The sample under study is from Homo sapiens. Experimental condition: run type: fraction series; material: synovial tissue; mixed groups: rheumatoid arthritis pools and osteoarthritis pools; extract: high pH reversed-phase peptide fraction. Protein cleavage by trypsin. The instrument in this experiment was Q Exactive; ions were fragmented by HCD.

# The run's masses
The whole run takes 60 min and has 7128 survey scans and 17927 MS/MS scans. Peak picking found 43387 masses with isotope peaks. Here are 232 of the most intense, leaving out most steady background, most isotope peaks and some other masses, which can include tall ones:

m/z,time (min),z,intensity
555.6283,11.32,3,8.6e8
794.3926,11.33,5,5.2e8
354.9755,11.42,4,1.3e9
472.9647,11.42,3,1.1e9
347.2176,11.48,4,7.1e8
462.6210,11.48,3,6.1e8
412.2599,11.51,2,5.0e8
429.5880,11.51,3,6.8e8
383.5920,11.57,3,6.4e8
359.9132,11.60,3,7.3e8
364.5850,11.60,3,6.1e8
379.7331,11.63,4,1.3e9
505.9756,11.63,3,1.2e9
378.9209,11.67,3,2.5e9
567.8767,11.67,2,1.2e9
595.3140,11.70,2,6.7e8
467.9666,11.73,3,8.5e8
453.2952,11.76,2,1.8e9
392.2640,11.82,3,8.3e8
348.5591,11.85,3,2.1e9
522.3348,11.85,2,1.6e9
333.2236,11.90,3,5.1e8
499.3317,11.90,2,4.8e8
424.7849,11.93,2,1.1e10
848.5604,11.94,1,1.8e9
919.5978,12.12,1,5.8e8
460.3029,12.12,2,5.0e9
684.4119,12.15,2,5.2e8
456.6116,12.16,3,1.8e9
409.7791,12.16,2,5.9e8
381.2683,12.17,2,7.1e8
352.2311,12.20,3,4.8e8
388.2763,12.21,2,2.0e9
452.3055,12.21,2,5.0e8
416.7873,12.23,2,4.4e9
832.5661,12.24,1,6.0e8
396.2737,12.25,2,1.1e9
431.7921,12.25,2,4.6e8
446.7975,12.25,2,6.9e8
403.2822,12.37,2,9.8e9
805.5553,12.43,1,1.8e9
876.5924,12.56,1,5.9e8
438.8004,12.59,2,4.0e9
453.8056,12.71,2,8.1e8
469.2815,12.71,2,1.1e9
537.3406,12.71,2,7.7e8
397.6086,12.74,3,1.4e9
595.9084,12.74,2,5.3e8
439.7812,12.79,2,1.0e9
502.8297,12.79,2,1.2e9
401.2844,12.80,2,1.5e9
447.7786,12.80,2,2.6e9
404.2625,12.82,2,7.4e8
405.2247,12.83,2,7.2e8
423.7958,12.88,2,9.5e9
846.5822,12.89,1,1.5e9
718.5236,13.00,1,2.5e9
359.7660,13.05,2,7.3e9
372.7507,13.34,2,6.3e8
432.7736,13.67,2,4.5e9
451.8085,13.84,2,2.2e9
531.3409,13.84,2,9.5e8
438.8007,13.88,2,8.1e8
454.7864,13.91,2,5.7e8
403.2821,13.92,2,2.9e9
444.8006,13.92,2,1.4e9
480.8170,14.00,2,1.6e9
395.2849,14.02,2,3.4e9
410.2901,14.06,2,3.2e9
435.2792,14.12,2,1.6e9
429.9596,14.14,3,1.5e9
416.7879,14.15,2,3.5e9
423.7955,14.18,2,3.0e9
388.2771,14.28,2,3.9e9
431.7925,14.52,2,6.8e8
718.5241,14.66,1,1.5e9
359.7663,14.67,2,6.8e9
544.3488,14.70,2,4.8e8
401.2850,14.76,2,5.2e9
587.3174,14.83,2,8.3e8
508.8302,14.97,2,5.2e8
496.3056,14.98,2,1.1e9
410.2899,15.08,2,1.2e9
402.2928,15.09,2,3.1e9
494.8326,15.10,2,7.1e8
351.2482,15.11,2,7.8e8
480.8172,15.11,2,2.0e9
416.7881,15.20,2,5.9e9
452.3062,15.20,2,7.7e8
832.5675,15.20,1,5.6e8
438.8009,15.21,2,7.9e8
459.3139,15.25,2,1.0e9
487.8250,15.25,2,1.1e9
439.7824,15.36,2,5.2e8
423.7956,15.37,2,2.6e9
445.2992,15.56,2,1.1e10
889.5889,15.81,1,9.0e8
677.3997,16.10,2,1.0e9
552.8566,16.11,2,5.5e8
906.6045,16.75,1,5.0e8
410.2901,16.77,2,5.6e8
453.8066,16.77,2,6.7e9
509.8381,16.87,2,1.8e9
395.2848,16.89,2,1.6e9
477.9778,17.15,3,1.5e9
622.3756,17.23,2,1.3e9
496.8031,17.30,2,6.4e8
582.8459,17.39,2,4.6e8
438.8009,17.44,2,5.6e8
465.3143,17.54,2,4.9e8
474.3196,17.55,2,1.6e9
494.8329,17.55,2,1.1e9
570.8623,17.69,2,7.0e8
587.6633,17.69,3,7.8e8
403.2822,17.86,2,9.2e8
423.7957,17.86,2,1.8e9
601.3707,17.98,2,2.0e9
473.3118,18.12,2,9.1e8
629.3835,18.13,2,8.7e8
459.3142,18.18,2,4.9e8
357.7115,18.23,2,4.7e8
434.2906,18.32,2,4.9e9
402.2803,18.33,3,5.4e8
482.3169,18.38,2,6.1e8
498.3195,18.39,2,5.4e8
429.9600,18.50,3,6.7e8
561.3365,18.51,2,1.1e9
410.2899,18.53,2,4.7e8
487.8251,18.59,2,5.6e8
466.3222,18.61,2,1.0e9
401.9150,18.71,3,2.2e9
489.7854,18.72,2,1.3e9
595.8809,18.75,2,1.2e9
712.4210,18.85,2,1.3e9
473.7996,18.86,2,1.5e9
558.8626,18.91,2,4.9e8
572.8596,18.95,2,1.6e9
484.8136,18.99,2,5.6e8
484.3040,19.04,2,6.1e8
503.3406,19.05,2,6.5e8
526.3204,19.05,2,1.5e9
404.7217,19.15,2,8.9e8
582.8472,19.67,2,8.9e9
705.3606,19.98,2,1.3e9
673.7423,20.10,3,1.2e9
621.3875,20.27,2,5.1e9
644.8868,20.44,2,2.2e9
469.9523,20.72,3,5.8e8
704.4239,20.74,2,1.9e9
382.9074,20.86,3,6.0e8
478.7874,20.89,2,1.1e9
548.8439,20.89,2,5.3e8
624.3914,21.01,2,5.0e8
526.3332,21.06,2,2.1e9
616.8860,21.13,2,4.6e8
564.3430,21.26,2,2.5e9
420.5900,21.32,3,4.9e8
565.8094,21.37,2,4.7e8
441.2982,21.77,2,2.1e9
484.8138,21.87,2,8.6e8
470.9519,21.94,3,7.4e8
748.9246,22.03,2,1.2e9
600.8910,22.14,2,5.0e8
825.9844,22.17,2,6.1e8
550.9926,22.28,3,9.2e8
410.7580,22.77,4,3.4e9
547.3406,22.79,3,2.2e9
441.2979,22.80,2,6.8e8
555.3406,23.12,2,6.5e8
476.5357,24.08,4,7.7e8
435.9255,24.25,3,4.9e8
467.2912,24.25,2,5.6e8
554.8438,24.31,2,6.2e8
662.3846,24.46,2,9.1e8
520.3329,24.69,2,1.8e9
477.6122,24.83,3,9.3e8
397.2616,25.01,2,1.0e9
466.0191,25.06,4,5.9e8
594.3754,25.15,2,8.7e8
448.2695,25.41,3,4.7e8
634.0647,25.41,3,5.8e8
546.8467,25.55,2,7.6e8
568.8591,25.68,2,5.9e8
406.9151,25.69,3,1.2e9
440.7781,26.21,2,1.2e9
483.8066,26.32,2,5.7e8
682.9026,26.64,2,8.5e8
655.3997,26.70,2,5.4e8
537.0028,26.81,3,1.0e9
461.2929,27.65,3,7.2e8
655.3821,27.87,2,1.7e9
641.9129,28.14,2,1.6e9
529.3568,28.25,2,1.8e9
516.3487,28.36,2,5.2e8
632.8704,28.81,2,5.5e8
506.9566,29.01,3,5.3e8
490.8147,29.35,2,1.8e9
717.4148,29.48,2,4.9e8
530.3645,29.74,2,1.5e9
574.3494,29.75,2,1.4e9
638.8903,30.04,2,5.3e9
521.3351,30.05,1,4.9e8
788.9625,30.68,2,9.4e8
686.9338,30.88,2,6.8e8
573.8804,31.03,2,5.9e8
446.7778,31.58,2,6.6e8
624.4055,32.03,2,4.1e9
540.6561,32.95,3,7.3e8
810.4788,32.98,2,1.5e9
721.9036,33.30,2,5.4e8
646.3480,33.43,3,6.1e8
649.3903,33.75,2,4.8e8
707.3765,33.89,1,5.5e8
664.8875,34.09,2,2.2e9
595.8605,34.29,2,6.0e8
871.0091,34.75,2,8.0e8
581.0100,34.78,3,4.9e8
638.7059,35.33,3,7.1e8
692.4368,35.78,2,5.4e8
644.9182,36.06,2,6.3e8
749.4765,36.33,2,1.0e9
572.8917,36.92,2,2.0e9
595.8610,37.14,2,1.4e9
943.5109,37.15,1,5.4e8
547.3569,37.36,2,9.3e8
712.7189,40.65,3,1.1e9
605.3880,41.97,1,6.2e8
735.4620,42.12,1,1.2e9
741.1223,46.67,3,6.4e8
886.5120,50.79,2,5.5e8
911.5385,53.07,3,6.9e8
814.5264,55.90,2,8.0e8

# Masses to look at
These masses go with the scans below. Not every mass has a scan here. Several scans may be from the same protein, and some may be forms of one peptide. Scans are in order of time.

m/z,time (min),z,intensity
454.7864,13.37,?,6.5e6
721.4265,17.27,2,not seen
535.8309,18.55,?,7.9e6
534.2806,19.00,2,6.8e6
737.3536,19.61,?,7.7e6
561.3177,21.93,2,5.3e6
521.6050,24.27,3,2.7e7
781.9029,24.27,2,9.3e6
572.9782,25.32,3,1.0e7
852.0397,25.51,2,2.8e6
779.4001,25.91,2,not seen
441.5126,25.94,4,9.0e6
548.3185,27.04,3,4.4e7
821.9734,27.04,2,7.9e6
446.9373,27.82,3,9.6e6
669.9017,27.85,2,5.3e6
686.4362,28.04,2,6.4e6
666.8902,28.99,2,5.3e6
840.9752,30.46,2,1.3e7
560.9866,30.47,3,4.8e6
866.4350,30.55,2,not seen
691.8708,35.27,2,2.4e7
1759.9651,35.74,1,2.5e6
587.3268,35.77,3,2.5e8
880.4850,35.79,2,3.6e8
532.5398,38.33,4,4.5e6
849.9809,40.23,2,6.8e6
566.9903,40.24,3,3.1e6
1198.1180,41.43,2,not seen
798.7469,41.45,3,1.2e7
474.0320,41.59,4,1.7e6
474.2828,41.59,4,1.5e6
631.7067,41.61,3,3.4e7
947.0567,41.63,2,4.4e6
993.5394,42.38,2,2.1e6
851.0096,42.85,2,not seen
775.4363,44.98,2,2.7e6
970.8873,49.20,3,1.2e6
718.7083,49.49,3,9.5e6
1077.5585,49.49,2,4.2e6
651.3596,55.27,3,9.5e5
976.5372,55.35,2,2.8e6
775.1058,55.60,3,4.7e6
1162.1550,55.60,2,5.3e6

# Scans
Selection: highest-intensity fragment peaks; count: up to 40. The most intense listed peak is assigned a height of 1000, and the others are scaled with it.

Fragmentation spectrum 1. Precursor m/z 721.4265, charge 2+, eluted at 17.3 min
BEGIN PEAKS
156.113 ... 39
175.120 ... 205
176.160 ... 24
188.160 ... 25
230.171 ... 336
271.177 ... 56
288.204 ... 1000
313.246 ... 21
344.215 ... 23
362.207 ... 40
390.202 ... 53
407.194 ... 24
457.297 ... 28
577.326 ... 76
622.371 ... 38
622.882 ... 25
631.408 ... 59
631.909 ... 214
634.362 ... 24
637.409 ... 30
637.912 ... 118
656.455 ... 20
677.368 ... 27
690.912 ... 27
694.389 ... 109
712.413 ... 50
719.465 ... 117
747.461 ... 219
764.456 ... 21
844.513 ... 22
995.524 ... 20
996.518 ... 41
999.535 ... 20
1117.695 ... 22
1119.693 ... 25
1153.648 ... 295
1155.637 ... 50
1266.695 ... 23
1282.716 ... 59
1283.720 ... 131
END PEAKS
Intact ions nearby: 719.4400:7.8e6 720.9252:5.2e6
Top hit: [+229.1629]-C[+57.0215]K[+229.1629]PPPDIR as its M+1 isotope, 0.98
Peak labels: y2 (288.204) | whole tag (230.171) | b6 (1153.648) | b2 (747.461) | y1 (175.120) | a2 (719.465) | y6 (694.389) | b6^2+ (577.326) | y2-NH3 (271.177) | b1 (390.202) | prec-NH3^2+ (712.413) | a1 (362.207) | y6-NH3 (677.368) | int PPPD (407.194) | b3 (844.513)

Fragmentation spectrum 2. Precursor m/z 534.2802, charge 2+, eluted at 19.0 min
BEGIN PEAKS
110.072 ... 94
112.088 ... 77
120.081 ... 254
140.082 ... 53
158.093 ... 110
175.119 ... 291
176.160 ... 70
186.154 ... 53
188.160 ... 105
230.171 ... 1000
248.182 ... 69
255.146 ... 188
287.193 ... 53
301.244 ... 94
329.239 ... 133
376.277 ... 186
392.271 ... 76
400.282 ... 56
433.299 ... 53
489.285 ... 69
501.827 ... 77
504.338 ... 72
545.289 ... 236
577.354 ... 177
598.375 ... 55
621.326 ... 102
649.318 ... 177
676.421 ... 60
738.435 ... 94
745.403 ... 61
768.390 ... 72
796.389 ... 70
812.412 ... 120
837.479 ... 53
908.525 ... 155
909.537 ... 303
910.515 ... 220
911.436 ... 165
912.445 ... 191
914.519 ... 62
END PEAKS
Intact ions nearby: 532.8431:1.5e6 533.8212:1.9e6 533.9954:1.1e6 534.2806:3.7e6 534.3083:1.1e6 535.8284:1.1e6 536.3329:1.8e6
Top hit: [+229.1629]-ATSC[+57.0215]FPR, 0.95
Peak labels: whole tag (230.171) | y1 (175.119) | imm. F (120.081) | y2-NH3 (255.146) | b4 (649.318) | y1-NH3 (158.093) | a4 (621.326) | imm. R-NH3 (112.088) | a5 (768.390) | b5 (796.389) | b3 (489.285)

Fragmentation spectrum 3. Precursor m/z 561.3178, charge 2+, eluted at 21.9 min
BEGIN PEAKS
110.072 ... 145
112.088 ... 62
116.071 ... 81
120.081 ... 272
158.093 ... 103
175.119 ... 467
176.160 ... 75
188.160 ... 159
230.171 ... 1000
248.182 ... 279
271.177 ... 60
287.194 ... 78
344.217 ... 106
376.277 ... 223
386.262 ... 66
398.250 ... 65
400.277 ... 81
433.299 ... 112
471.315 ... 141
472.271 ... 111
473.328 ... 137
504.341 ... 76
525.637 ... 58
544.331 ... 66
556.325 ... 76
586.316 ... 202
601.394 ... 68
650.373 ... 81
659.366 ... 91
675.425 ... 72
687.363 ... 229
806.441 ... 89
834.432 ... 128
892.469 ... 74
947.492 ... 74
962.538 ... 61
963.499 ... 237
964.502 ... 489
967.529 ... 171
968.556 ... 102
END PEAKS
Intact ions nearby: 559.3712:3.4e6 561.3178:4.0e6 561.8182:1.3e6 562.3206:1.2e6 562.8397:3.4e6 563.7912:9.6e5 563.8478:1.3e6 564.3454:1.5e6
Top hit: [+229.1629]-NQNTFLR, 0.99
Peak labels: whole tag (230.171) | y1 (175.119) | imm. F (120.081) | b4 (687.363) | b3 (586.316) | b5 (834.432) | b2 (472.271) | b1 (344.217) | y1-NH3 (158.093) | a4 (659.366) | a5 (806.441) | imm. R-NH3 (112.088) | y2-NH3 (271.177)

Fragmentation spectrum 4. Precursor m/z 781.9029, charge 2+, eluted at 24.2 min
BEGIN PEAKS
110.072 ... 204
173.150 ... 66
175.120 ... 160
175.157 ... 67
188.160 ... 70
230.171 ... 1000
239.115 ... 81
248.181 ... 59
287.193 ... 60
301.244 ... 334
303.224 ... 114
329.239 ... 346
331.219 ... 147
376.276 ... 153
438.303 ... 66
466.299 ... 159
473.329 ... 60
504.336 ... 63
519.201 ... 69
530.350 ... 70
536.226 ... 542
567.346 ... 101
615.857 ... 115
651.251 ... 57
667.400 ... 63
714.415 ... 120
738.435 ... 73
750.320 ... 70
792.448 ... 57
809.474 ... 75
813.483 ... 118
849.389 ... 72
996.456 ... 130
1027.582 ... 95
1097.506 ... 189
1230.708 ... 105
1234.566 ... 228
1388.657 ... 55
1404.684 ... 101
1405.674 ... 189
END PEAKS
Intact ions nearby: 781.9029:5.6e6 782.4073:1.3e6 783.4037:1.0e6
Top hit: [+229.1629]-VHTFVVDC[+57.0215]SNR, 0.99
Peak labels: whole tag (230.171) | y4 (536.226) | b1 (329.239) | a1 (301.244) | y10 (1234.566) | imm. H (110.072) | y9 (1097.506) | y1 (175.120) | b2 (466.299) | y8 (996.456) | b4 (714.415) | b5 (813.483) | b3 (567.346) | b7 (1027.582) | int HT (239.115) | y7 (849.389) | y6 (750.320) | y4-NH3 (519.201) | a2 (438.303) | y5 (651.251)

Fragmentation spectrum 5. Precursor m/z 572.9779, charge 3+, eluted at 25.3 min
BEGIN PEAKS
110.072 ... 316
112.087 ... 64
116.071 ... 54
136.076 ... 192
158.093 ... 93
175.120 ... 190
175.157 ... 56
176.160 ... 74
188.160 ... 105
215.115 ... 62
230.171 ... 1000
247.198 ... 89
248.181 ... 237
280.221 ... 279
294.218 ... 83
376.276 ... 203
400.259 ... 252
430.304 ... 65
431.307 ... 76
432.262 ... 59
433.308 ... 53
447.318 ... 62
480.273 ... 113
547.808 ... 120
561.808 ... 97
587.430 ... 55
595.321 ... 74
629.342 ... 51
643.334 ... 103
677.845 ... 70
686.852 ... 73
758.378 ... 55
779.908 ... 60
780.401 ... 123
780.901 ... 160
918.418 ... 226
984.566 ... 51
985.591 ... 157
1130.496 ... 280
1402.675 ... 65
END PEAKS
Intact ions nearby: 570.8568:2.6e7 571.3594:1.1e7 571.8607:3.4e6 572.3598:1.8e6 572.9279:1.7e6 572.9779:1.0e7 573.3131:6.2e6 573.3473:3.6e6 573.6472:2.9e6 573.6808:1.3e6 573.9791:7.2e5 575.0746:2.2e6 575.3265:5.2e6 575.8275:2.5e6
Top hit: [+229.1629]-K[+229.1629]PDC[+57.0215]YYSIGR, 0.99
Peak labels: whole tag (230.171) | y9 (1130.496) | b3^2+ (400.259) | y7 (918.418) | imm. Y (136.076) | y1 (175.120) | b4^2+ (480.273) | b6^2+ (643.334) | b5^2+ (561.808) | y1-NH3 (158.093) | b1^2+ (294.218) | y5 (595.321) | b7^2+ (686.852) | b7-H2O^2+ (677.845) | imm. R-NH3 (112.087) | y2-NH3 (215.115) | y4 (432.262) | b1 (587.430) | y6 (758.378)

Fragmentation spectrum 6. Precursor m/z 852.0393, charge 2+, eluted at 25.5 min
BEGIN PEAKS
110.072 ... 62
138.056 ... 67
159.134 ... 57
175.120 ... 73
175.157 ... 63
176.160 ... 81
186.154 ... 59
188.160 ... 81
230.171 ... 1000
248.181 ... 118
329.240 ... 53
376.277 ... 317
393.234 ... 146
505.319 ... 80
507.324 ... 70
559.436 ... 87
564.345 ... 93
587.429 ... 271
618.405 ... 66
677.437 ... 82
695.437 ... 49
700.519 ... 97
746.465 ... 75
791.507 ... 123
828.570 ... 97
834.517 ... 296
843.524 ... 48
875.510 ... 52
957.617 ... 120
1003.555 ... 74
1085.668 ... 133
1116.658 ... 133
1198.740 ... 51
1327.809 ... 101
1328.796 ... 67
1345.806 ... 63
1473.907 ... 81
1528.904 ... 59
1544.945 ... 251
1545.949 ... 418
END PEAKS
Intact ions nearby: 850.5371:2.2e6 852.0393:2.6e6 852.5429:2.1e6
Top hit: [+229.1629]-K[+229.1629]LQEQLEK[+229.1629], 0.99
Peak labels: whole tag (230.171) | y1 (376.277) | b1 (587.429) | b5 (1085.668) | y7 (1116.658) | b4 (957.617) | b7 (1327.809) | b3 (828.570) | b2 (700.519) | a1 (559.436) | y2 (505.319) | y4 (746.465) | y6 (1003.555) | y3 (618.405) | y5 (875.510) | b6 (1198.740) | prec-NH3^2+ (843.524)

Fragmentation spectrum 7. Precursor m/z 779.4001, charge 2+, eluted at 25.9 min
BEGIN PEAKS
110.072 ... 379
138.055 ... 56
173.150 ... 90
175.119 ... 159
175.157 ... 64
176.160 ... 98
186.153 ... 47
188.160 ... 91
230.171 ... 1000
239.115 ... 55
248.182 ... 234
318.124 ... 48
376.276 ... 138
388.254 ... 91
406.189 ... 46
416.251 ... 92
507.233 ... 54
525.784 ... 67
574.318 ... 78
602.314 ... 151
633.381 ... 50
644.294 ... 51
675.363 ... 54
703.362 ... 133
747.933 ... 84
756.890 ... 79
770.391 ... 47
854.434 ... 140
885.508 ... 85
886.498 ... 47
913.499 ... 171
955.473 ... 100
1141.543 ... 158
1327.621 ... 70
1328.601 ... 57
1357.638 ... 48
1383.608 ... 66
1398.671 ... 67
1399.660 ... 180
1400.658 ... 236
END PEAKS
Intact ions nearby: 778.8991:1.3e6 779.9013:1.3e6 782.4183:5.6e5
Top hit: [+229.1629]-WGETPLHTAC[+57.0215]R as its M+1 isotope, 0.99
Peak labels: whole tag (230.171) | imm. H (110.072) | b6 (913.499) | y1 (175.119) | y10 (1141.543) | b3 (602.314) | y7 (854.434) | b4 (703.362) | y8 (955.473) | b1 (416.251) | a1 (388.254) | a6 (885.508) | a3 (574.318) | b7^2+ (525.784) | y4 (507.233) | a4 (675.363) | y5 (644.294) | y2-NH3 (318.124) | prec-NH3^2+ (770.391) | y3 (406.189)

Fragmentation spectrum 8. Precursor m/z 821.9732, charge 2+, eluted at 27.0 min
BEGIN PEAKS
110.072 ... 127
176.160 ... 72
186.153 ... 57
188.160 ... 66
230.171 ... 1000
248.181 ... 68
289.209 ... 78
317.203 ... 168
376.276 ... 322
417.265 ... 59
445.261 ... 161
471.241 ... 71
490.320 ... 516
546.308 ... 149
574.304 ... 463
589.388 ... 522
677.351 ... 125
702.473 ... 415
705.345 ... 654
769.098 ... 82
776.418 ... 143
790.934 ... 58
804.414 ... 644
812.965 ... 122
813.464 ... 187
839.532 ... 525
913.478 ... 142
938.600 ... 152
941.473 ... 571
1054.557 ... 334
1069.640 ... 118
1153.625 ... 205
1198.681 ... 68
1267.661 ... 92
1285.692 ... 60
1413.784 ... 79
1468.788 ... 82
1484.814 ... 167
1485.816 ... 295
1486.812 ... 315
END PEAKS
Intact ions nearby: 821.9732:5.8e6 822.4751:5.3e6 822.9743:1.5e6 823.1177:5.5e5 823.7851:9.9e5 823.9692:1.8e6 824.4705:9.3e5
Top hit: [+229.1629]-SQEMVHLVNK[+229.1629], 0.99
Peak labels: whole tag (230.171) | b4 (705.345) | b5 (804.414) | b6 (941.473) | y5 (839.532) | y3 (589.388) | y2 (490.320) | b3 (574.304) | y4 (702.473) | b7 (1054.557) | y1 (376.276) | b8 (1153.625) | prec-NH3^2+ (813.464) | b1 (317.203) | b2 (445.261) | y6 (938.600) | a3 (546.308) | a5 (776.418) | a6 (913.478) | imm. H (110.072) | a4 (677.351) | prec-H2O^2+ (812.965) | y7 (1069.640) | b9 (1267.661) | a1 (289.209) | b6^2+ (471.241) | y8 (1198.681) | a2 (417.265)

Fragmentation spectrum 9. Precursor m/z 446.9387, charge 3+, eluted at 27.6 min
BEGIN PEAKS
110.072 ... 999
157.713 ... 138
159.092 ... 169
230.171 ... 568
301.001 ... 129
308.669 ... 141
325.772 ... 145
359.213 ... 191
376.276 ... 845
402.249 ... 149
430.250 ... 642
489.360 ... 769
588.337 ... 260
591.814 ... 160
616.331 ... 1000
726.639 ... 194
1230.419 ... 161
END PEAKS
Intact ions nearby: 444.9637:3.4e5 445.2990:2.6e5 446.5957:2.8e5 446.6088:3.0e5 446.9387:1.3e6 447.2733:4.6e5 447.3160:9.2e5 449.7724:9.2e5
Top hit: [+229.1629]-EAWPHIK[+229.1629], 0.98
Peak labels: b3 (616.331) | imm. H (110.072) | y1 (376.276) | y2 (489.360) | b2 (430.250) | whole tag (230.171) | a3 (588.337) | b1 (359.213) | imm. W (159.092)

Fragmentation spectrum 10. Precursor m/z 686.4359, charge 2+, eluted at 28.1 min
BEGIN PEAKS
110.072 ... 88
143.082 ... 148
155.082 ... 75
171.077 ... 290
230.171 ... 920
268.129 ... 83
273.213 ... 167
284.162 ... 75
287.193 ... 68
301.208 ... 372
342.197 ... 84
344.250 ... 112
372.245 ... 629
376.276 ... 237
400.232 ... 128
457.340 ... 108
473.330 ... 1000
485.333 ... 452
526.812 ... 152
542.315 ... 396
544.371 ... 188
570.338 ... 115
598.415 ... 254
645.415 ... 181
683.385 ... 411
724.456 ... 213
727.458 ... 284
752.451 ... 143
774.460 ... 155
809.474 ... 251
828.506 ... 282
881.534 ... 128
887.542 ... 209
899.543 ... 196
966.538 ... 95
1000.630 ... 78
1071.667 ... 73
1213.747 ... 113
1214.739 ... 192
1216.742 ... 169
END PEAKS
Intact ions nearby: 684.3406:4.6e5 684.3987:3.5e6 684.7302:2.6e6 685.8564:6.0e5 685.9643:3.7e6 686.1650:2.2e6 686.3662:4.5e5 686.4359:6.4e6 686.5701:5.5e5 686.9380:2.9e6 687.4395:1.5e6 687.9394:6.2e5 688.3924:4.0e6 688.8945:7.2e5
Top hit: [+229.1629]-AAILETAPK[+229.1629], 0.99
Peak labels: y2 (473.330) | whole tag (230.171) | b2 (372.245) | b3 (485.333) | b1 (301.208) | b5 (727.458) | b6 (828.506) | b4 (598.415) | y1 (376.276) | y6 (887.542) | b7 (899.543) | y3 (544.371) | y4 (645.415) | a1 (273.213) | y5 (774.460) | b7-H2O (881.534) | a2 (344.250) | a3 (457.340) | y7 (1000.630) | y8 (1071.667)

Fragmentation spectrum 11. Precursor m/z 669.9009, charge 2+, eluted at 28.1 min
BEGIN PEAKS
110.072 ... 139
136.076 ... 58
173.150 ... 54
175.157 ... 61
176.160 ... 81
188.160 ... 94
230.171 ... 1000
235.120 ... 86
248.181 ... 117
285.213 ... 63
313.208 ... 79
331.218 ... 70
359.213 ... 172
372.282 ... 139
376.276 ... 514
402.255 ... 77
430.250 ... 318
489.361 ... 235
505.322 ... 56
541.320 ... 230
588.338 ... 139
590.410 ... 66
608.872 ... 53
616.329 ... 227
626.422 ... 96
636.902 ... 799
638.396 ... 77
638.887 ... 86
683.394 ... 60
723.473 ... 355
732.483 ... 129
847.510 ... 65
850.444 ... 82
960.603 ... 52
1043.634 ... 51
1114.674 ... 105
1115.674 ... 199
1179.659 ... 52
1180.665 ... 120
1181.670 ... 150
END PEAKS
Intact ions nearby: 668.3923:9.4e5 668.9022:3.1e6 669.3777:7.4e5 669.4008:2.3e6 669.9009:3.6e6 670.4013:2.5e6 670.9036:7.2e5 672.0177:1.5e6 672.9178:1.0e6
The same neutral mass as scan 9, in a different charge state. The peaks in common include scan 9's b1, b2, b3, y1 and y2.
Top hit: [+229.1629]-EAWPHIK[+229.1629], 0.99
Peak labels: whole tag (230.171) | y1 (376.276) | y4 (723.473) | b2 (430.250) | y2 (489.361) | b3 (616.329) | b1 (359.213) | a3 (588.338) | imm. H (110.072) | y3 (626.422) | b5 (850.444) | a2 (402.255) | a1 (331.218)

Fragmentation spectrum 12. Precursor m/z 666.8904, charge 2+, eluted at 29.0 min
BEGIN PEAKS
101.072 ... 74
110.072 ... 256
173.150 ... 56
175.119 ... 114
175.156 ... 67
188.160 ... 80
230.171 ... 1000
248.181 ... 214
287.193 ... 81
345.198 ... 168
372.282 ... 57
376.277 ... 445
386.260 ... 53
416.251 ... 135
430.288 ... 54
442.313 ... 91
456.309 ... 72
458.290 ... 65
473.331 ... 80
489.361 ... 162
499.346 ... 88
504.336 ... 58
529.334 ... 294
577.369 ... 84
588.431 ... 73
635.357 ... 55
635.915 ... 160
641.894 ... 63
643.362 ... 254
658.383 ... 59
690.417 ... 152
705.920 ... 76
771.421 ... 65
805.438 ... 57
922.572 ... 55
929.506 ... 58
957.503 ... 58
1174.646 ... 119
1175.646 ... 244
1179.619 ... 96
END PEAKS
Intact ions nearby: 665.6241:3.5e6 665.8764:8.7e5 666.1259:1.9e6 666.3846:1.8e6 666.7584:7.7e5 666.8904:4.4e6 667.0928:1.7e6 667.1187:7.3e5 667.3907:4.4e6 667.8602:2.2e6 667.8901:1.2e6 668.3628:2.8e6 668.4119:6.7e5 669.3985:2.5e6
Top hit: [+229.1629]-GLQDAGWK[+229.1629], 0.90; else [+229.1629]-DIANWQK[+229.1629], 0.05
More than one peptide fits the precursor and some of the fragments.
Peak labels, assuming the first: whole tag (230.171) | y1 (376.277) | b4 (643.362) | y4 (690.417) | b1 (287.193) | imm. Q (101.072) | b6 (771.421) | b7 (957.503) | a7 (929.506) | a2 (372.282) | y5 (805.438)

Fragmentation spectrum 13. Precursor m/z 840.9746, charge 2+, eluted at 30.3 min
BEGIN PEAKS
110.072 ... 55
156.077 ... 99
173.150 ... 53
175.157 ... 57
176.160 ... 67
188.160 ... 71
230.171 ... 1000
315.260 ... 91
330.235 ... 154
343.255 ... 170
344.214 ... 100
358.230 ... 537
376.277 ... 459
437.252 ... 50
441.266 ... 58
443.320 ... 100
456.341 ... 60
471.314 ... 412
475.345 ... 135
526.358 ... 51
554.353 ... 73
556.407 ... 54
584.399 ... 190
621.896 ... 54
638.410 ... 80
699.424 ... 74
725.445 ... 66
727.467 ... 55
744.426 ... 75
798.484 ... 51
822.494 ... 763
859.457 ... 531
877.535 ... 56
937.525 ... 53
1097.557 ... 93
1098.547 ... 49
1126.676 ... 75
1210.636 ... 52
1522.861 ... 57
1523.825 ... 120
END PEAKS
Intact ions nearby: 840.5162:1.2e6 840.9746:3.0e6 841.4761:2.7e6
Top hit: [+229.1629]-QLIC[+57.0215]DPSYVK[+229.1629], 0.99
Peak labels: whole tag (230.171) | y5 (822.494) | b1 (358.230) | b5 (859.457) | y1 (376.277) | b2 (471.314) | b3 (584.399) | a1 (330.235) | y2 (475.345) | a2 (443.320) | y7 (1097.557) | y3 (638.410) | b4 (744.426) | y4 (725.445) | a3 (556.407) | y6 (937.525) | y8 (1210.636)

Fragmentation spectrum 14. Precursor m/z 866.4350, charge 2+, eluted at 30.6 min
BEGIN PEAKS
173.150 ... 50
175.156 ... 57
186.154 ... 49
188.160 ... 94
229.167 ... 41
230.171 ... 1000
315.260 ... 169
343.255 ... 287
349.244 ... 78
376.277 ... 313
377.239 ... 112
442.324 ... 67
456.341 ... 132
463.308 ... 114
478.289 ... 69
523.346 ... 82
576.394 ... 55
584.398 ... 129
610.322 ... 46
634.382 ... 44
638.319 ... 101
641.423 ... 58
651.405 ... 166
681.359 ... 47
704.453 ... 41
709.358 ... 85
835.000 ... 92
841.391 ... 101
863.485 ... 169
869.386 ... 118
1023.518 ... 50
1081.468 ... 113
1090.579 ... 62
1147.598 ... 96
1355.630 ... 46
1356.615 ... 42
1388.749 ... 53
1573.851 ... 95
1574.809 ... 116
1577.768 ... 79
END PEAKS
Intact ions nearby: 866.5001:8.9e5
Top hit: [+229.1629]-FTC[+57.0215]AC[+57.0215]PDQFK[+229.1629], 0.99
Peak labels: whole tag (230.171) | y1 (376.277) | y5 (863.485) | y3 (651.405) | b5 (869.386) | b7 (1081.468) | b1 (377.239) | a5 (841.391) | b3 (638.319) | b4 (709.358) | y2 (523.346) | a1 (349.244) | b2 (478.289) | y6 (1023.518) | a4 (681.359) | y9 (1355.630) | a3 (610.322) | y3-NH3 (634.382)

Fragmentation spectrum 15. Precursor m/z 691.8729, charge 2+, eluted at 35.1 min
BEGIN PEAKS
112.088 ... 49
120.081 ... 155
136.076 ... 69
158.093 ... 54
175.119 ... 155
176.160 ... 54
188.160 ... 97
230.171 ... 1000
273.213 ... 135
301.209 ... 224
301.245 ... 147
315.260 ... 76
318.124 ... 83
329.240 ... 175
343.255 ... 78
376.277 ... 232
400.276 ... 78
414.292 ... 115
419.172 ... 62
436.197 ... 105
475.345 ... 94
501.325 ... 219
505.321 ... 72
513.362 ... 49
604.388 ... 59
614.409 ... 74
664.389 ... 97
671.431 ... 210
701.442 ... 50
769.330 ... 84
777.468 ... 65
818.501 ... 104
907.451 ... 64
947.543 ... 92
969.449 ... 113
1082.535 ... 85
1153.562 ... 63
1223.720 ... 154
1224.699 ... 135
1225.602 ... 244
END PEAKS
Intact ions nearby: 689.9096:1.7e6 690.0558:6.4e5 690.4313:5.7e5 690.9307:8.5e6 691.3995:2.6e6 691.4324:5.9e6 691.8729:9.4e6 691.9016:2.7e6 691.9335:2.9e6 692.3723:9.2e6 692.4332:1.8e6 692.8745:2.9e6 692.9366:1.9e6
Top hit: [+229.1629]-ALSIGFETC[+57.0215]R, 0.99
Peak labels: whole tag (230.171) | b1 (301.209) | b3 (501.325) | b5 (671.431) | y1 (175.119) | imm. F (120.081) | a1 (273.213) | b2 (414.292) | y8 (969.449) | y3 (436.197) | b6 (818.501) | b7 (947.543) | y9 (1082.535) | y6 (769.330) | y2-NH3 (318.124) | b4 (614.409) | y3-NH3 (419.172) | y1-NH3 (158.093) | imm. R-NH3 (112.088)

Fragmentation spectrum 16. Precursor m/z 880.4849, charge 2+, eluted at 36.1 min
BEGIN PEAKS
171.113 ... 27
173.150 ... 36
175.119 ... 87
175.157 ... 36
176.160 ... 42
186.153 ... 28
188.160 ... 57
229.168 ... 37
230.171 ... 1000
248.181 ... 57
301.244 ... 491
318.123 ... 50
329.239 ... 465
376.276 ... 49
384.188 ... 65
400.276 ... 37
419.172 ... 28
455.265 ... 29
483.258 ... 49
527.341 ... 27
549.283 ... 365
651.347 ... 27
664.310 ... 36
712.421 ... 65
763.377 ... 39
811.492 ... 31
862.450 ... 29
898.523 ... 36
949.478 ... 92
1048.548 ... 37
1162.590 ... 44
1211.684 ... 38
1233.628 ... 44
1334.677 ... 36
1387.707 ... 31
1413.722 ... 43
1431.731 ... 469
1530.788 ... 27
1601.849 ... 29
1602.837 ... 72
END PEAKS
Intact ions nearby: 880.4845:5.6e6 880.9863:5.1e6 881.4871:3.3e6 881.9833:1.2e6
Top hit: [+229.1629]-VPTANVSVVDLTC[+57.0215]R, 0.99
Peak labels: whole tag (230.171) | a1 (301.244) | y13 (1431.731) | b1 (329.239) | y4 (549.283) | y8 (949.478) | y1 (175.119) | int PTAN (384.188) | b5 (712.421) | y2-NH3 (318.123) | int PTANV (483.258) | y10 (1162.590) | y11 (1233.628) | y13-H2O (1413.722) | y6 (763.377) | b10 (1211.684) | y9 (1048.548) | y5 (664.310) | b7 (898.523) | y12 (1334.677) | b6 (811.492) | y7 (862.450) | y3-NH3 (419.172) | b3 (527.341)

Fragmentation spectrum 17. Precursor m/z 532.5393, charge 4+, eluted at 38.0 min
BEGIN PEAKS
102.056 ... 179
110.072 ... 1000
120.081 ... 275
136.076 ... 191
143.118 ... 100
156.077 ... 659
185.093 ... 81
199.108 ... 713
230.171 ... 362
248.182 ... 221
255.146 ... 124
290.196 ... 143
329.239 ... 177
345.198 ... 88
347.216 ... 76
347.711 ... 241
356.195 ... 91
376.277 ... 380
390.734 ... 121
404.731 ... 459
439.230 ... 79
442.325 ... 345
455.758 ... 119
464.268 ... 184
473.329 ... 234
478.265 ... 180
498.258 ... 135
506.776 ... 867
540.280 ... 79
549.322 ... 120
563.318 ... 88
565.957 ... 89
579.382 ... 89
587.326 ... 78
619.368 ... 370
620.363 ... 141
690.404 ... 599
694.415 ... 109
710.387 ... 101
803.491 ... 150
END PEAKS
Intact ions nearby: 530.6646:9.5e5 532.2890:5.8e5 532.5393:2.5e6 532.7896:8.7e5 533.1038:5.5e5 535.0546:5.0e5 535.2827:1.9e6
Top hit: [+229.1629]-VIHDNFGIVEGLM[+15.9949]TTVH, 0.90
Peak labels: imm. H (110.072) | b7^2+ (506.776) | y1 (156.077) | b5^2+ (404.731) | whole tag (230.171) | b2 (442.325) | imm. F (120.081) | b4^2+ (347.711) | b6^2+ (478.265) | imm. E (102.056) | b1 (329.239) | b3^2+ (290.196) | b7-NH3^2+ (498.258) | y2 (255.146) | b4 (694.415) | y7-CH4SO (710.387) | y3 (356.195) | b3 (579.382) | b8^2+ (563.318) | y5-CH4SO (540.280) | y4-H2O (439.230)

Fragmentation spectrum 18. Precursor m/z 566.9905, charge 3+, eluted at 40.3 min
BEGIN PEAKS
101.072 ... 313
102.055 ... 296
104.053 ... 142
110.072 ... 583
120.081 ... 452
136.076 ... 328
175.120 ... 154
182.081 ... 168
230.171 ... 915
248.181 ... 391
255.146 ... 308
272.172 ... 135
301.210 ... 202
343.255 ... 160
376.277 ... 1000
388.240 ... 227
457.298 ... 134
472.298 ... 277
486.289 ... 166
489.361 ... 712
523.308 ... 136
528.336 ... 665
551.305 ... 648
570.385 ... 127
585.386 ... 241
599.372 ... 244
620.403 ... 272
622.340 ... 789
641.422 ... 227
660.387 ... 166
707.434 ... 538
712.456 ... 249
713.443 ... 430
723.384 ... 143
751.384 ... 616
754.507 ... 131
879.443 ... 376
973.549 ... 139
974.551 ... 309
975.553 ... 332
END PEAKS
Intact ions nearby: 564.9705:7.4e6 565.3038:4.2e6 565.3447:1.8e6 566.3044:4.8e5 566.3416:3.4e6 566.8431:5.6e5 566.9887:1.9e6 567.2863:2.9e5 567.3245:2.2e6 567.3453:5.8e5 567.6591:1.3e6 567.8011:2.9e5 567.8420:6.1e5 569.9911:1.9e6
Top hit: [+229.1629]-ASYAEQLSMLK[+229.1629], 0.99
Peak labels: y1 (376.277) | whole tag (230.171) | b4 (622.340) | y2 (489.361) | b3 (551.305) | b5 (751.384) | y4 (707.434) | b6 (879.443) | imm. Y (136.076) | imm. Q (101.072) | imm. E (102.055) | y3 (620.403) | b2 (388.240) | b1 (301.210) | imm. M (104.053) | a3 (523.308)

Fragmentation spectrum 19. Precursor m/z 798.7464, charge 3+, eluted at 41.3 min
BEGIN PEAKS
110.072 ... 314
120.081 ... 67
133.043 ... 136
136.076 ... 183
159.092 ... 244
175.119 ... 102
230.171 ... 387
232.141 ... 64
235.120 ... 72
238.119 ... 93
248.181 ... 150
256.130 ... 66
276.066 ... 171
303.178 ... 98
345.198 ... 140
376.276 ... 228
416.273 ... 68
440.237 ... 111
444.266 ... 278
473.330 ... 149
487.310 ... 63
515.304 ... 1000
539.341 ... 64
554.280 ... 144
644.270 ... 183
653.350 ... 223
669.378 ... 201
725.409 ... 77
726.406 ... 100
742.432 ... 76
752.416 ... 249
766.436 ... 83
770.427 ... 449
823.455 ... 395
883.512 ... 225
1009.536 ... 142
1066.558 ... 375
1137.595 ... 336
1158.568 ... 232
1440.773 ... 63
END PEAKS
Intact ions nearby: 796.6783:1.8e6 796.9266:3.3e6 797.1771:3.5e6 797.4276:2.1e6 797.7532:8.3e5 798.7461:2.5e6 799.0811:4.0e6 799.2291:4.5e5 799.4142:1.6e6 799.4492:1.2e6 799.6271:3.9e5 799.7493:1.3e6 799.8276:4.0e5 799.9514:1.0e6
Top hit: [+229.1629]-DVAPGTLC[+57.0215]DVAGWGIVNHAGR, 0.99
Peak labels: b3 (515.304) | b6 (770.427) | y8 (823.455) | whole tag (230.171) | y10 (1066.558) | y11 (1137.595) | imm. H (110.072) | b2 (444.266) | b6-H2O (752.416) | imm. W (159.092) | b9 (1158.568) | b7 (883.512) | y6 (653.350) | b5 (669.378) | int PGTLC[+57.0215]D (644.270) | int C[+57.0215]D (276.066) | y5 (554.280) | y9 (1009.536) | b1 (345.198) | imm. C(cam) (133.043) | y4 (440.237) | y1 (175.119) | y3 (303.178) | int PGT-H2O (238.119) | y7 (766.436) | a6 (742.432) | a2 (416.273) | int PGT (256.130) | y2 (232.141) | a3 (487.310)

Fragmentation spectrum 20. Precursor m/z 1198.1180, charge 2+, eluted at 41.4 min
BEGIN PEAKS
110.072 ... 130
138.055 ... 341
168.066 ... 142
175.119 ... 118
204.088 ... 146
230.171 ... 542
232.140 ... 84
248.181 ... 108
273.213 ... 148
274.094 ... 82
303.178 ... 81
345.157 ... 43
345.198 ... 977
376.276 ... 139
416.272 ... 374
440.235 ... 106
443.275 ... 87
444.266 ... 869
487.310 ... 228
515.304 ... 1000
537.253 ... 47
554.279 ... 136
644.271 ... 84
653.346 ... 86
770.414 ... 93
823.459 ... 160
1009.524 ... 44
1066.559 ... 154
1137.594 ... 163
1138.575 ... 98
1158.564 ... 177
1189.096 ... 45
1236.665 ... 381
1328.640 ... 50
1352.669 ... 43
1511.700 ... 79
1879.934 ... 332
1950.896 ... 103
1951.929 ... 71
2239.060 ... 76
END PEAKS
Top hit: [+229.1629]-DVAPGTLC[+57.0215]DVAGWGIVNHAGR as its M+1 isotope, 0.99
Peak labels: b3 (515.304) | b1 (345.198) | b2 (444.266) | whole tag (230.171) | y12 (1236.665) | a2 (416.272) | y18 (1879.934) | a3 (487.310) | b9 (1158.564) | y11 (1137.594) | y8 (823.459) | y10 (1066.559) | y5 (554.279) | imm. H (110.072) | y1 (175.119) | y4 (440.235) | b6 (770.414) | y6 (653.346) | int PGTLC[+57.0215]D (644.271) | y2 (232.140) | y3 (303.178) | y14 (1511.700) | y5-NH3 (537.253) | prec-NH3^2+ (1189.096) | y9 (1009.524)

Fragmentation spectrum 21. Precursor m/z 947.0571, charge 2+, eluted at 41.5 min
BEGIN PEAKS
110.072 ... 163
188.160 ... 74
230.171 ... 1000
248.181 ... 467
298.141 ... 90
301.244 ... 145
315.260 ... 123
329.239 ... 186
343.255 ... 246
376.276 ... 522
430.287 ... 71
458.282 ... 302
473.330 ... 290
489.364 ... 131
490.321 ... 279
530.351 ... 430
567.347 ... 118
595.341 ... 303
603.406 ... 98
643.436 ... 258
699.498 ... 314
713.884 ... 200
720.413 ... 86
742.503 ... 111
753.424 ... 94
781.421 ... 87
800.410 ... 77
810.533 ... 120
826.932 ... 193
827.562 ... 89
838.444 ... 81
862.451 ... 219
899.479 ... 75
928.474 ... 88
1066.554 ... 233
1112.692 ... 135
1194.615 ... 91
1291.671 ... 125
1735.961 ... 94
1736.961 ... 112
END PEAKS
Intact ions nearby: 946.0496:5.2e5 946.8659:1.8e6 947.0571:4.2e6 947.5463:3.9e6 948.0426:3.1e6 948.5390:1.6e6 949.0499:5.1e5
Top hit: [+229.1629]-VEHWGLDQPLLK[+229.1629], 0.99
Peak labels: whole tag (230.171) | y1 (376.276) | y4 (699.498) | b3 (595.341) | b2 (458.282) | b7 (1066.554) | b1 (329.239) | imm. H (110.072) | a1 (301.244) | y8 (1112.692) | y2 (489.364) | b9 (1291.671) | y5-NH3 (810.533) | a3 (567.347) | a4 (753.424) | b8 (1194.615) | y5 (827.562) | b4 (781.421) | b5 (838.444) | a2 (430.287)

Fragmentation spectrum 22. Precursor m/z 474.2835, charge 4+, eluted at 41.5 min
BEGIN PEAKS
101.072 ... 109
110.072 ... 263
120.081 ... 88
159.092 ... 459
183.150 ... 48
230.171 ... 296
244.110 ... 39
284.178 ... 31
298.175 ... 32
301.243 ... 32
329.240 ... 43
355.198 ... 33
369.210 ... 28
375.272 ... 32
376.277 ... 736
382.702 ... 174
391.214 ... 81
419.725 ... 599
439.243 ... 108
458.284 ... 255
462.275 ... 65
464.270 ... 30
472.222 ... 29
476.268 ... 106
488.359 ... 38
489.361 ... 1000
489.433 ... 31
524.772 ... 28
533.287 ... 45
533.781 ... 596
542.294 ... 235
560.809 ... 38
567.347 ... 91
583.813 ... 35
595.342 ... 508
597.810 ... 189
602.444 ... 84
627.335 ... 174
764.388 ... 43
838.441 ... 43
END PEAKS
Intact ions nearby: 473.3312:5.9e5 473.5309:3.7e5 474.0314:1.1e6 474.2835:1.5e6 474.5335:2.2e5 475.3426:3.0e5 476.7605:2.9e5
Top hit: [+229.1629]-VEHWGLDQPLLK[+229.1629] as its M+1 isotope, 0.99
Peak labels: y2 (489.361) | y1 (376.277) | b5^2+ (419.725) | b7^2+ (533.781) | b3 (595.342) | imm. W (159.092) | whole tag (230.171) | imm. H (110.072) | b2 (458.284) | b8^2+ (597.810) | imm. Q (101.072) | b6^2+ (476.268) | a3 (567.347) | y3 (602.444) | b4^2+ (391.214) | b1 (329.240) | b5 (838.441) | int WG (244.110) | a1 (301.243) | b3^2+ (298.175) | int WGLD (472.222) | b7-H2O^2+ (524.772)

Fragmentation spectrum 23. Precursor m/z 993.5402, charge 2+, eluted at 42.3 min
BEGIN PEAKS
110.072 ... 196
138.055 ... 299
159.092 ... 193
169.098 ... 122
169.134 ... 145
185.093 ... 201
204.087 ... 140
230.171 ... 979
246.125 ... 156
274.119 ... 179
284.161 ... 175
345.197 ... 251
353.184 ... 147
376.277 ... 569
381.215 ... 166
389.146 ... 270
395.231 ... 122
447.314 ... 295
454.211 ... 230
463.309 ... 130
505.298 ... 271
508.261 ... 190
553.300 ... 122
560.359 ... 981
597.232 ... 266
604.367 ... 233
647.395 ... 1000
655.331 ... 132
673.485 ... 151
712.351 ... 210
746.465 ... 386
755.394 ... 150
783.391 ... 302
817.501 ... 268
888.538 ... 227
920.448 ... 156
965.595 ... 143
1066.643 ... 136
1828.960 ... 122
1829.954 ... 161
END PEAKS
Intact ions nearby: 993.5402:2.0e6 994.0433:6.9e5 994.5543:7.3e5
Top hit: [+229.1629]-DYFGAHTYELLAK[+229.1629], 0.99
Peak labels: whole tag (230.171) | y1 (376.277) | b5 (783.391) | y2 (447.314) | b1 (345.197) | b4 (712.351) | imm. H (110.072) | b2 (508.261) | b6 (920.448) | y4 (673.485) | a5 (755.394) | y6 (965.595) | y7 (1066.643) | b3 (655.331)

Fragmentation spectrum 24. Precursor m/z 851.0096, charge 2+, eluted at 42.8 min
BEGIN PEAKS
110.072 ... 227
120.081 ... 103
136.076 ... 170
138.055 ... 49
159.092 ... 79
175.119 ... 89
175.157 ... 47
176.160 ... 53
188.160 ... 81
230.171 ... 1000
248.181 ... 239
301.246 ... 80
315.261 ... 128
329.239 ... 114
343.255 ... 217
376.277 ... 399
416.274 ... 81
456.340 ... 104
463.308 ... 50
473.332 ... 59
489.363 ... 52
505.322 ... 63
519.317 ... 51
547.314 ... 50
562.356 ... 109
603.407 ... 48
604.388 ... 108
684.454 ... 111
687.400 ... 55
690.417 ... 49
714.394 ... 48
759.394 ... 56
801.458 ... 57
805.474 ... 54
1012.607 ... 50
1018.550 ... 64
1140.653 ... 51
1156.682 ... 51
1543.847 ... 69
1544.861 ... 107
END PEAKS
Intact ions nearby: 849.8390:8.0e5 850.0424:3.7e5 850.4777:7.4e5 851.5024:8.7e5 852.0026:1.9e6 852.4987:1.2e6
Top hit: [+229.1629]-ITLEDVISHSK[+229.1629] as its M+1 isotope, 0.98
Peak labels: whole tag (230.171) | y1 (376.277) | imm. H (110.072) | b1 (343.255) | a1 (315.261) | b5 (801.458) | y4 (687.400) | y2 (463.308)

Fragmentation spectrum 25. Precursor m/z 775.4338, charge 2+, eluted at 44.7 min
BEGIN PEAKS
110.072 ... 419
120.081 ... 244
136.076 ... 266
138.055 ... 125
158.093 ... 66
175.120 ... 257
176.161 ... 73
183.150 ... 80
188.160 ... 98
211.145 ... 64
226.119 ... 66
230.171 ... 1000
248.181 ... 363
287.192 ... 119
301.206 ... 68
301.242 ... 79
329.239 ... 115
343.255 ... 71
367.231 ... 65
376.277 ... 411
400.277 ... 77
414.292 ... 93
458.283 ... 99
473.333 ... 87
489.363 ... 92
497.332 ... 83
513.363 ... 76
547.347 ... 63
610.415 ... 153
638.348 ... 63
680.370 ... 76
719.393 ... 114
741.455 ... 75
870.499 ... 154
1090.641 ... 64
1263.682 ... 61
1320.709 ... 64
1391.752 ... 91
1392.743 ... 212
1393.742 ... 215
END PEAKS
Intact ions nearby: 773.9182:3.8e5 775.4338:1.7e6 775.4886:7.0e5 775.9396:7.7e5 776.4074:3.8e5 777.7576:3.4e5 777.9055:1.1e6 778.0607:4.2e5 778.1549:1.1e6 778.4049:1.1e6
Top hit: [+229.1629]-GPILMELQTYR, 0.99
Peak labels: whole tag (230.171) | imm. Y (136.076) | y1 (175.120) | b6 (870.499) | b4 (610.415) | b1 (287.192) | b3 (497.332) | y5 (680.370) | b5 (741.455) | y1-NH3 (158.093) | y10 (1263.682)

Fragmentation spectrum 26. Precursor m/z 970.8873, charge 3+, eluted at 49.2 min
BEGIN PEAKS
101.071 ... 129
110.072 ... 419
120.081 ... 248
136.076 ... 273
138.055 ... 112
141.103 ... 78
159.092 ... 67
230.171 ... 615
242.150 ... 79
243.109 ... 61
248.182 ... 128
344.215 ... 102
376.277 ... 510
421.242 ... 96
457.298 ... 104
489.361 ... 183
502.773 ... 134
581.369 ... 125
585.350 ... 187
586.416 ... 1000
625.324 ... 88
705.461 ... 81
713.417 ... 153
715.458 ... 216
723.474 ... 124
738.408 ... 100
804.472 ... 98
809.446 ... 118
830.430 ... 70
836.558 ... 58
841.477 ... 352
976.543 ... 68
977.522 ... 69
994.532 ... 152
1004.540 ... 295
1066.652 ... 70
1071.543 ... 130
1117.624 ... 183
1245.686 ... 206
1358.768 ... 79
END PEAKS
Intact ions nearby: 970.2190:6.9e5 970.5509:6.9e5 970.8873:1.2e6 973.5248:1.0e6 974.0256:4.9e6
Top hit: [+229.1629]-NLQQQYLQINQEITELHPLK[+229.1629] as its M+2 isotope, 0.98
Peak labels: y3 (586.416) | whole tag (230.171) | y1 (376.277) | imm. H (110.072) | b5 (841.477) | b6 (1004.540) | imm. Y (136.076) | b8 (1245.686) | y2 (489.361) | b7 (1117.624) | b4 (713.417) | imm. Q (101.071) | y8-H2O^2+ (581.369) | y4 (723.474) | b2 (457.298) | b1 (344.215) | y4-H2O (705.461) | b9 (1358.768) | int LQ (242.150) | y7 (1066.652) | a6 (976.543) | int NQ (243.109) | y5 (836.558)

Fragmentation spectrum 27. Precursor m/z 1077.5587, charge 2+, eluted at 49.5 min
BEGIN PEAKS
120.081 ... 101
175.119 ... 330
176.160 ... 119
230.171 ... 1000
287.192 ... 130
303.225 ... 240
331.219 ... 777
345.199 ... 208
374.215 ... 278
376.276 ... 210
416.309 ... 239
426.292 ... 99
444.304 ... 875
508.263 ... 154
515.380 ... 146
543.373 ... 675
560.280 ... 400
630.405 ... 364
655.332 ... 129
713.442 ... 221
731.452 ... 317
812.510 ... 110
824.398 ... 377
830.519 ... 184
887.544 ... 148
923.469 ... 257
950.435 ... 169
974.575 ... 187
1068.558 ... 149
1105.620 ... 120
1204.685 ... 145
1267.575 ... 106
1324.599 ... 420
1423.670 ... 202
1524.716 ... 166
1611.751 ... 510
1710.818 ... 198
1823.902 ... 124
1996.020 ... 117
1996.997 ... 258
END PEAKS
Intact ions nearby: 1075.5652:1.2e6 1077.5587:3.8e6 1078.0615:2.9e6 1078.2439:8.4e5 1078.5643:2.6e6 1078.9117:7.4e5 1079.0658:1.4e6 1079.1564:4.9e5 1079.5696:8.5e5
Top hit: [+229.1629]-TLVSTVGSMVFNEGEAQR, 0.99
Peak labels: whole tag (230.171) | b2 (444.304) | b1 (331.219) | b3 (543.373) | y15 (1611.751) | y12 (1324.599) | y5 (560.280) | b4 (630.405) | y1 (175.119) | b5 (731.452) | y3 (374.215) | a1 (303.225) | a2 (416.309) | b5-H2O (713.442) | y13 (1423.670) | y16 (1710.818) | b8 (974.575) | b6 (830.519) | y8 (950.435) | y14 (1524.716) | prec-H2O^2+ (1068.558) | b7 (887.544) | a3 (515.380) | b10 (1204.685) | y17 (1823.902) | b9 (1105.620) | b6-H2O (812.510) | y11 (1267.575) | imm. F (120.081) | b2-H2O (426.292)

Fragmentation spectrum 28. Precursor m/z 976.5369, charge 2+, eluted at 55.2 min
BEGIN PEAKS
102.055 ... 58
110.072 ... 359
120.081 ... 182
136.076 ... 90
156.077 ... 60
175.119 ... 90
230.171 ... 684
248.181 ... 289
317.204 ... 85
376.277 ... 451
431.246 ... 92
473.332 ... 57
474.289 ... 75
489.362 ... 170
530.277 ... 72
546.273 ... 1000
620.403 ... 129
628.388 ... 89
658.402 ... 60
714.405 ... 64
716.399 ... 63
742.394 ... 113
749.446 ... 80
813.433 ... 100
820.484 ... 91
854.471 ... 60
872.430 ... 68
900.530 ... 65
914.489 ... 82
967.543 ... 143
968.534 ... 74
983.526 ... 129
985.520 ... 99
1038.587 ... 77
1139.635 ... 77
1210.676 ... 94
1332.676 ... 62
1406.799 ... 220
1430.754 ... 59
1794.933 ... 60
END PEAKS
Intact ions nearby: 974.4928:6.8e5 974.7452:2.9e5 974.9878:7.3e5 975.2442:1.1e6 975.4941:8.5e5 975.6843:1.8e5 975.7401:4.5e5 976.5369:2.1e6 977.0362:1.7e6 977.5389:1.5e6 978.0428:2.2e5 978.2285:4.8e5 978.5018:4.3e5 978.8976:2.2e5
Top hit: [+229.1629]-SNDPVATAFAEMLK[+229.1629], 0.99
Peak labels: b3 (546.273) | whole tag (230.171) | y1 (376.277) | y11 (1406.799) | imm. F (120.081) | y2 (489.362) | y3 (620.403) | b5 (742.394) | b6 (813.433) | b8 (985.520) | y9 (1210.676) | b2 (431.246) | y5 (820.484) | b1 (317.204) | b7 (914.489) | y4 (749.446) | y7 (1038.587) | y8 (1139.635) | a5 (714.405) | b11 (1332.676) | imm. E (102.055)

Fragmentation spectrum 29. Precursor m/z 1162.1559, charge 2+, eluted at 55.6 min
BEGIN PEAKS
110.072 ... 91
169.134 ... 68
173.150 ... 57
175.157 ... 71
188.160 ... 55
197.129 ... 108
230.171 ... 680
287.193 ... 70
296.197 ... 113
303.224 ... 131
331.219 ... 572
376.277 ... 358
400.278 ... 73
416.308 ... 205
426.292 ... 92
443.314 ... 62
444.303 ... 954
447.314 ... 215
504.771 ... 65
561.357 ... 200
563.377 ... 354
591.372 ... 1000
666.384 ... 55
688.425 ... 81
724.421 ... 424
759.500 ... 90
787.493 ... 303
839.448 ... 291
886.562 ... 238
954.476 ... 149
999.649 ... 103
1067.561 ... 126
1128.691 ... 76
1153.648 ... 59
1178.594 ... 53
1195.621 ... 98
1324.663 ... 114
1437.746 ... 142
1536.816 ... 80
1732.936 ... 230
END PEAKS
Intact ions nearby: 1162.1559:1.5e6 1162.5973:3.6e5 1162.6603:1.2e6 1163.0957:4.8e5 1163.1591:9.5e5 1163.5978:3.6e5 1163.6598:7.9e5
Top hit: [+229.1629]-TLFPVVLEQLDDYNAK[+229.1629], 0.99
Peak labels: b3 (591.372) | b2 (444.303) | whole tag (230.171) | b1 (331.219) | y4 (724.421) | y1 (376.277) | a3 (563.377) | b5 (787.493) | y5 (839.448) | b6 (886.562) | y13 (1732.936) | y2 (447.314) | a2 (416.308) | y3 (561.357) | y6 (954.476) | y10 (1437.746) | a1 (303.224) | y7 (1067.561) | y9 (1324.663) | int PVV (296.197) | int PV (197.129) | b7 (999.649) | y8 (1195.621) | b2-H2O (426.292) | a5 (759.500) | b4 (688.425) | y11 (1536.816) | b8 (1128.691) | int PV-CO (169.134) | prec-NH3^2+ (1153.648) | int PVVLEQ (666.384) | y8-NH3 (1178.594)

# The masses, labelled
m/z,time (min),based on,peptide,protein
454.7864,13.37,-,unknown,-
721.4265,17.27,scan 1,[+229.1629]-C[+57.0215]K[+229.1629]PPPDIR as its M+1 isotope,C4BPA
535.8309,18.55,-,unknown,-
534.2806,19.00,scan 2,[+229.1629]-ATSC[+57.0215]FPR,NUMA1
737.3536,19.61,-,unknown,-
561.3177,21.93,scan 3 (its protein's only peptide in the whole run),[+229.1629]-NQNTFLR,RNASE3 (rests on one peptide)
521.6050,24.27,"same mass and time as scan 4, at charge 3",[+229.1629]-VHTFVVDC[+57.0215]SNR,HSD17B11
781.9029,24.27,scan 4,[+229.1629]-VHTFVVDC[+57.0215]SNR,HSD17B11
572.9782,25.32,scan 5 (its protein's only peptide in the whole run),[+229.1629]-K[+229.1629]PDC[+57.0215]YYSIGR,CPM (rests on one peptide)
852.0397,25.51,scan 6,[+229.1629]-K[+229.1629]LQEQLEK[+229.1629],RRBP1
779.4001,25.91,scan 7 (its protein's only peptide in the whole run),[+229.1629]-WGETPLHTAC[+57.0215]R as its M+1 isotope,ANKFY1 (rests on one peptide)
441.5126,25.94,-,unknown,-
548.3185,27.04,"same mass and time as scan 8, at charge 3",[+229.1629]-SQEMVHLVNK[+229.1629],CD44
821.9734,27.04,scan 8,[+229.1629]-SQEMVHLVNK[+229.1629],CD44
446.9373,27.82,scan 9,[+229.1629]-EAWPHIK[+229.1629],PGD
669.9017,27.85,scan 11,[+229.1629]-EAWPHIK[+229.1629],PGD
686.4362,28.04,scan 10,[+229.1629]-AAILETAPK[+229.1629],RRBP1
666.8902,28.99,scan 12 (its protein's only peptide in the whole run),[+229.1629]-GLQDAGWK[+229.1629],RUSF1 (rests on one peptide)
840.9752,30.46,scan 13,[+229.1629]-QLIC[+57.0215]DPSYVK[+229.1629],GDI2
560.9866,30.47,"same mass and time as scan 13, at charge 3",[+229.1629]-QLIC[+57.0215]DPSYVK[+229.1629],GDI2
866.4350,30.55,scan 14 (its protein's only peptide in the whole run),[+229.1629]-FTC[+57.0215]AC[+57.0215]PDQFK[+229.1629],HABP2 (rests on one peptide)
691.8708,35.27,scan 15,[+229.1629]-ALSIGFETC[+57.0215]R,CD44
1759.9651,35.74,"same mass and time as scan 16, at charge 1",[+229.1629]-VPTANVSVVDLTC[+57.0215]R,GAPDH
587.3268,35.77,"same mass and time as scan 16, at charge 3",[+229.1629]-VPTANVSVVDLTC[+57.0215]R,GAPDH
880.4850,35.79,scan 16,[+229.1629]-VPTANVSVVDLTC[+57.0215]R,GAPDH
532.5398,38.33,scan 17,[+229.1629]-VIHDNFGIVEGLM[+15.9949]TTVH,GAPDH
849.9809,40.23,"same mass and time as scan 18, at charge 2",[+229.1629]-ASYAEQLSMLK[+229.1629],NUMA1
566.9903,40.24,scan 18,[+229.1629]-ASYAEQLSMLK[+229.1629],NUMA1
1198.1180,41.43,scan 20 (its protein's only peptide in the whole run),[+229.1629]-DVAPGTLC[+57.0215]DVAGWGIVNHAGR as its M+1 isotope,CFD (rests on one peptide)
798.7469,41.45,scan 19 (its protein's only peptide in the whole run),[+229.1629]-DVAPGTLC[+57.0215]DVAGWGIVNHAGR,CFD (rests on one peptide)
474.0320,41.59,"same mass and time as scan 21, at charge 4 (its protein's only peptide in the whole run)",[+229.1629]-VEHWGLDQPLLK[+229.1629],HLA-DPA1 (rests on one peptide)
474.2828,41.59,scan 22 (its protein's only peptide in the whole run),[+229.1629]-VEHWGLDQPLLK[+229.1629] as its M+1 isotope,HLA-DPA1 (rests on one peptide)
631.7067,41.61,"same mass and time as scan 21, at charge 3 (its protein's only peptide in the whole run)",[+229.1629]-VEHWGLDQPLLK[+229.1629],HLA-DPA1 (rests on one peptide)
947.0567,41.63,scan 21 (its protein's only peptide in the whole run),[+229.1629]-VEHWGLDQPLLK[+229.1629],HLA-DPA1 (rests on one peptide)
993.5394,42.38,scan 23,[+229.1629]-DYFGAHTYELLAK[+229.1629],PGD
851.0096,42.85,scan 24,[+229.1629]-ITLEDVISHSK[+229.1629] as its M+1 isotope,IQGAP2
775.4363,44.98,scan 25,[+229.1629]-GPILMELQTYR,PDHA1 (or a close relative)
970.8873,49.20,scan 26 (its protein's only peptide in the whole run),[+229.1629]-NLQQQYLQINQEITELHPLK[+229.1629] as its M+2 isotope,GOLGB1 (rests on one peptide)
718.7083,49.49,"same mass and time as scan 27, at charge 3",[+229.1629]-TLVSTVGSMVFNEGEAQR,RRBP1
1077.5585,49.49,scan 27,[+229.1629]-TLVSTVGSMVFNEGEAQR,RRBP1
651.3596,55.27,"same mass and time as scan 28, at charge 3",[+229.1629]-SNDPVATAFAEMLK[+229.1629],TMOD3
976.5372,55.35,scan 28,[+229.1629]-SNDPVATAFAEMLK[+229.1629],TMOD3
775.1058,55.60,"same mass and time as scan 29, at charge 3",[+229.1629]-TLFPVVLEQLDDYNAK[+229.1629],LAMA4
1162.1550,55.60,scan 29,[+229.1629]-TLFPVVLEQLDDYNAK[+229.1629],LAMA4

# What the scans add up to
- Scans 2 and 18: 2 peptides of Nuclear mitotic apparatus protein 1 (NUMA1, Q14980). These scans cover residues 1431-1441 and 2006-2012 of its 2115 residues.
- Scans 6, 10 and 27: 3 peptides of Ribosome-binding protein 1 (RRBP1, Q9P2E9). These scans cover residues 167-175, 652-669 and 1390-1397 of its 1410 residues.
- Scans 8 and 15: 2 peptides of CD44 antigen (CD44, P16070). These scans cover residues 69-78 and 706-715 of its 742 residues.
- Scans 9, 11 and 23: 2 peptides of 6-phosphogluconate dehydrogenase, decarboxylating (PGD, P52209). These scans cover residues 148-154 and 448-460 of its 483 residues.
- Scans 16 and 17: 2 peptides of Glyceraldehyde-3-phosphate dehydrogenase (GAPDH, P04406). These scans cover residues 163-179 and 235-248 of its 335 residues.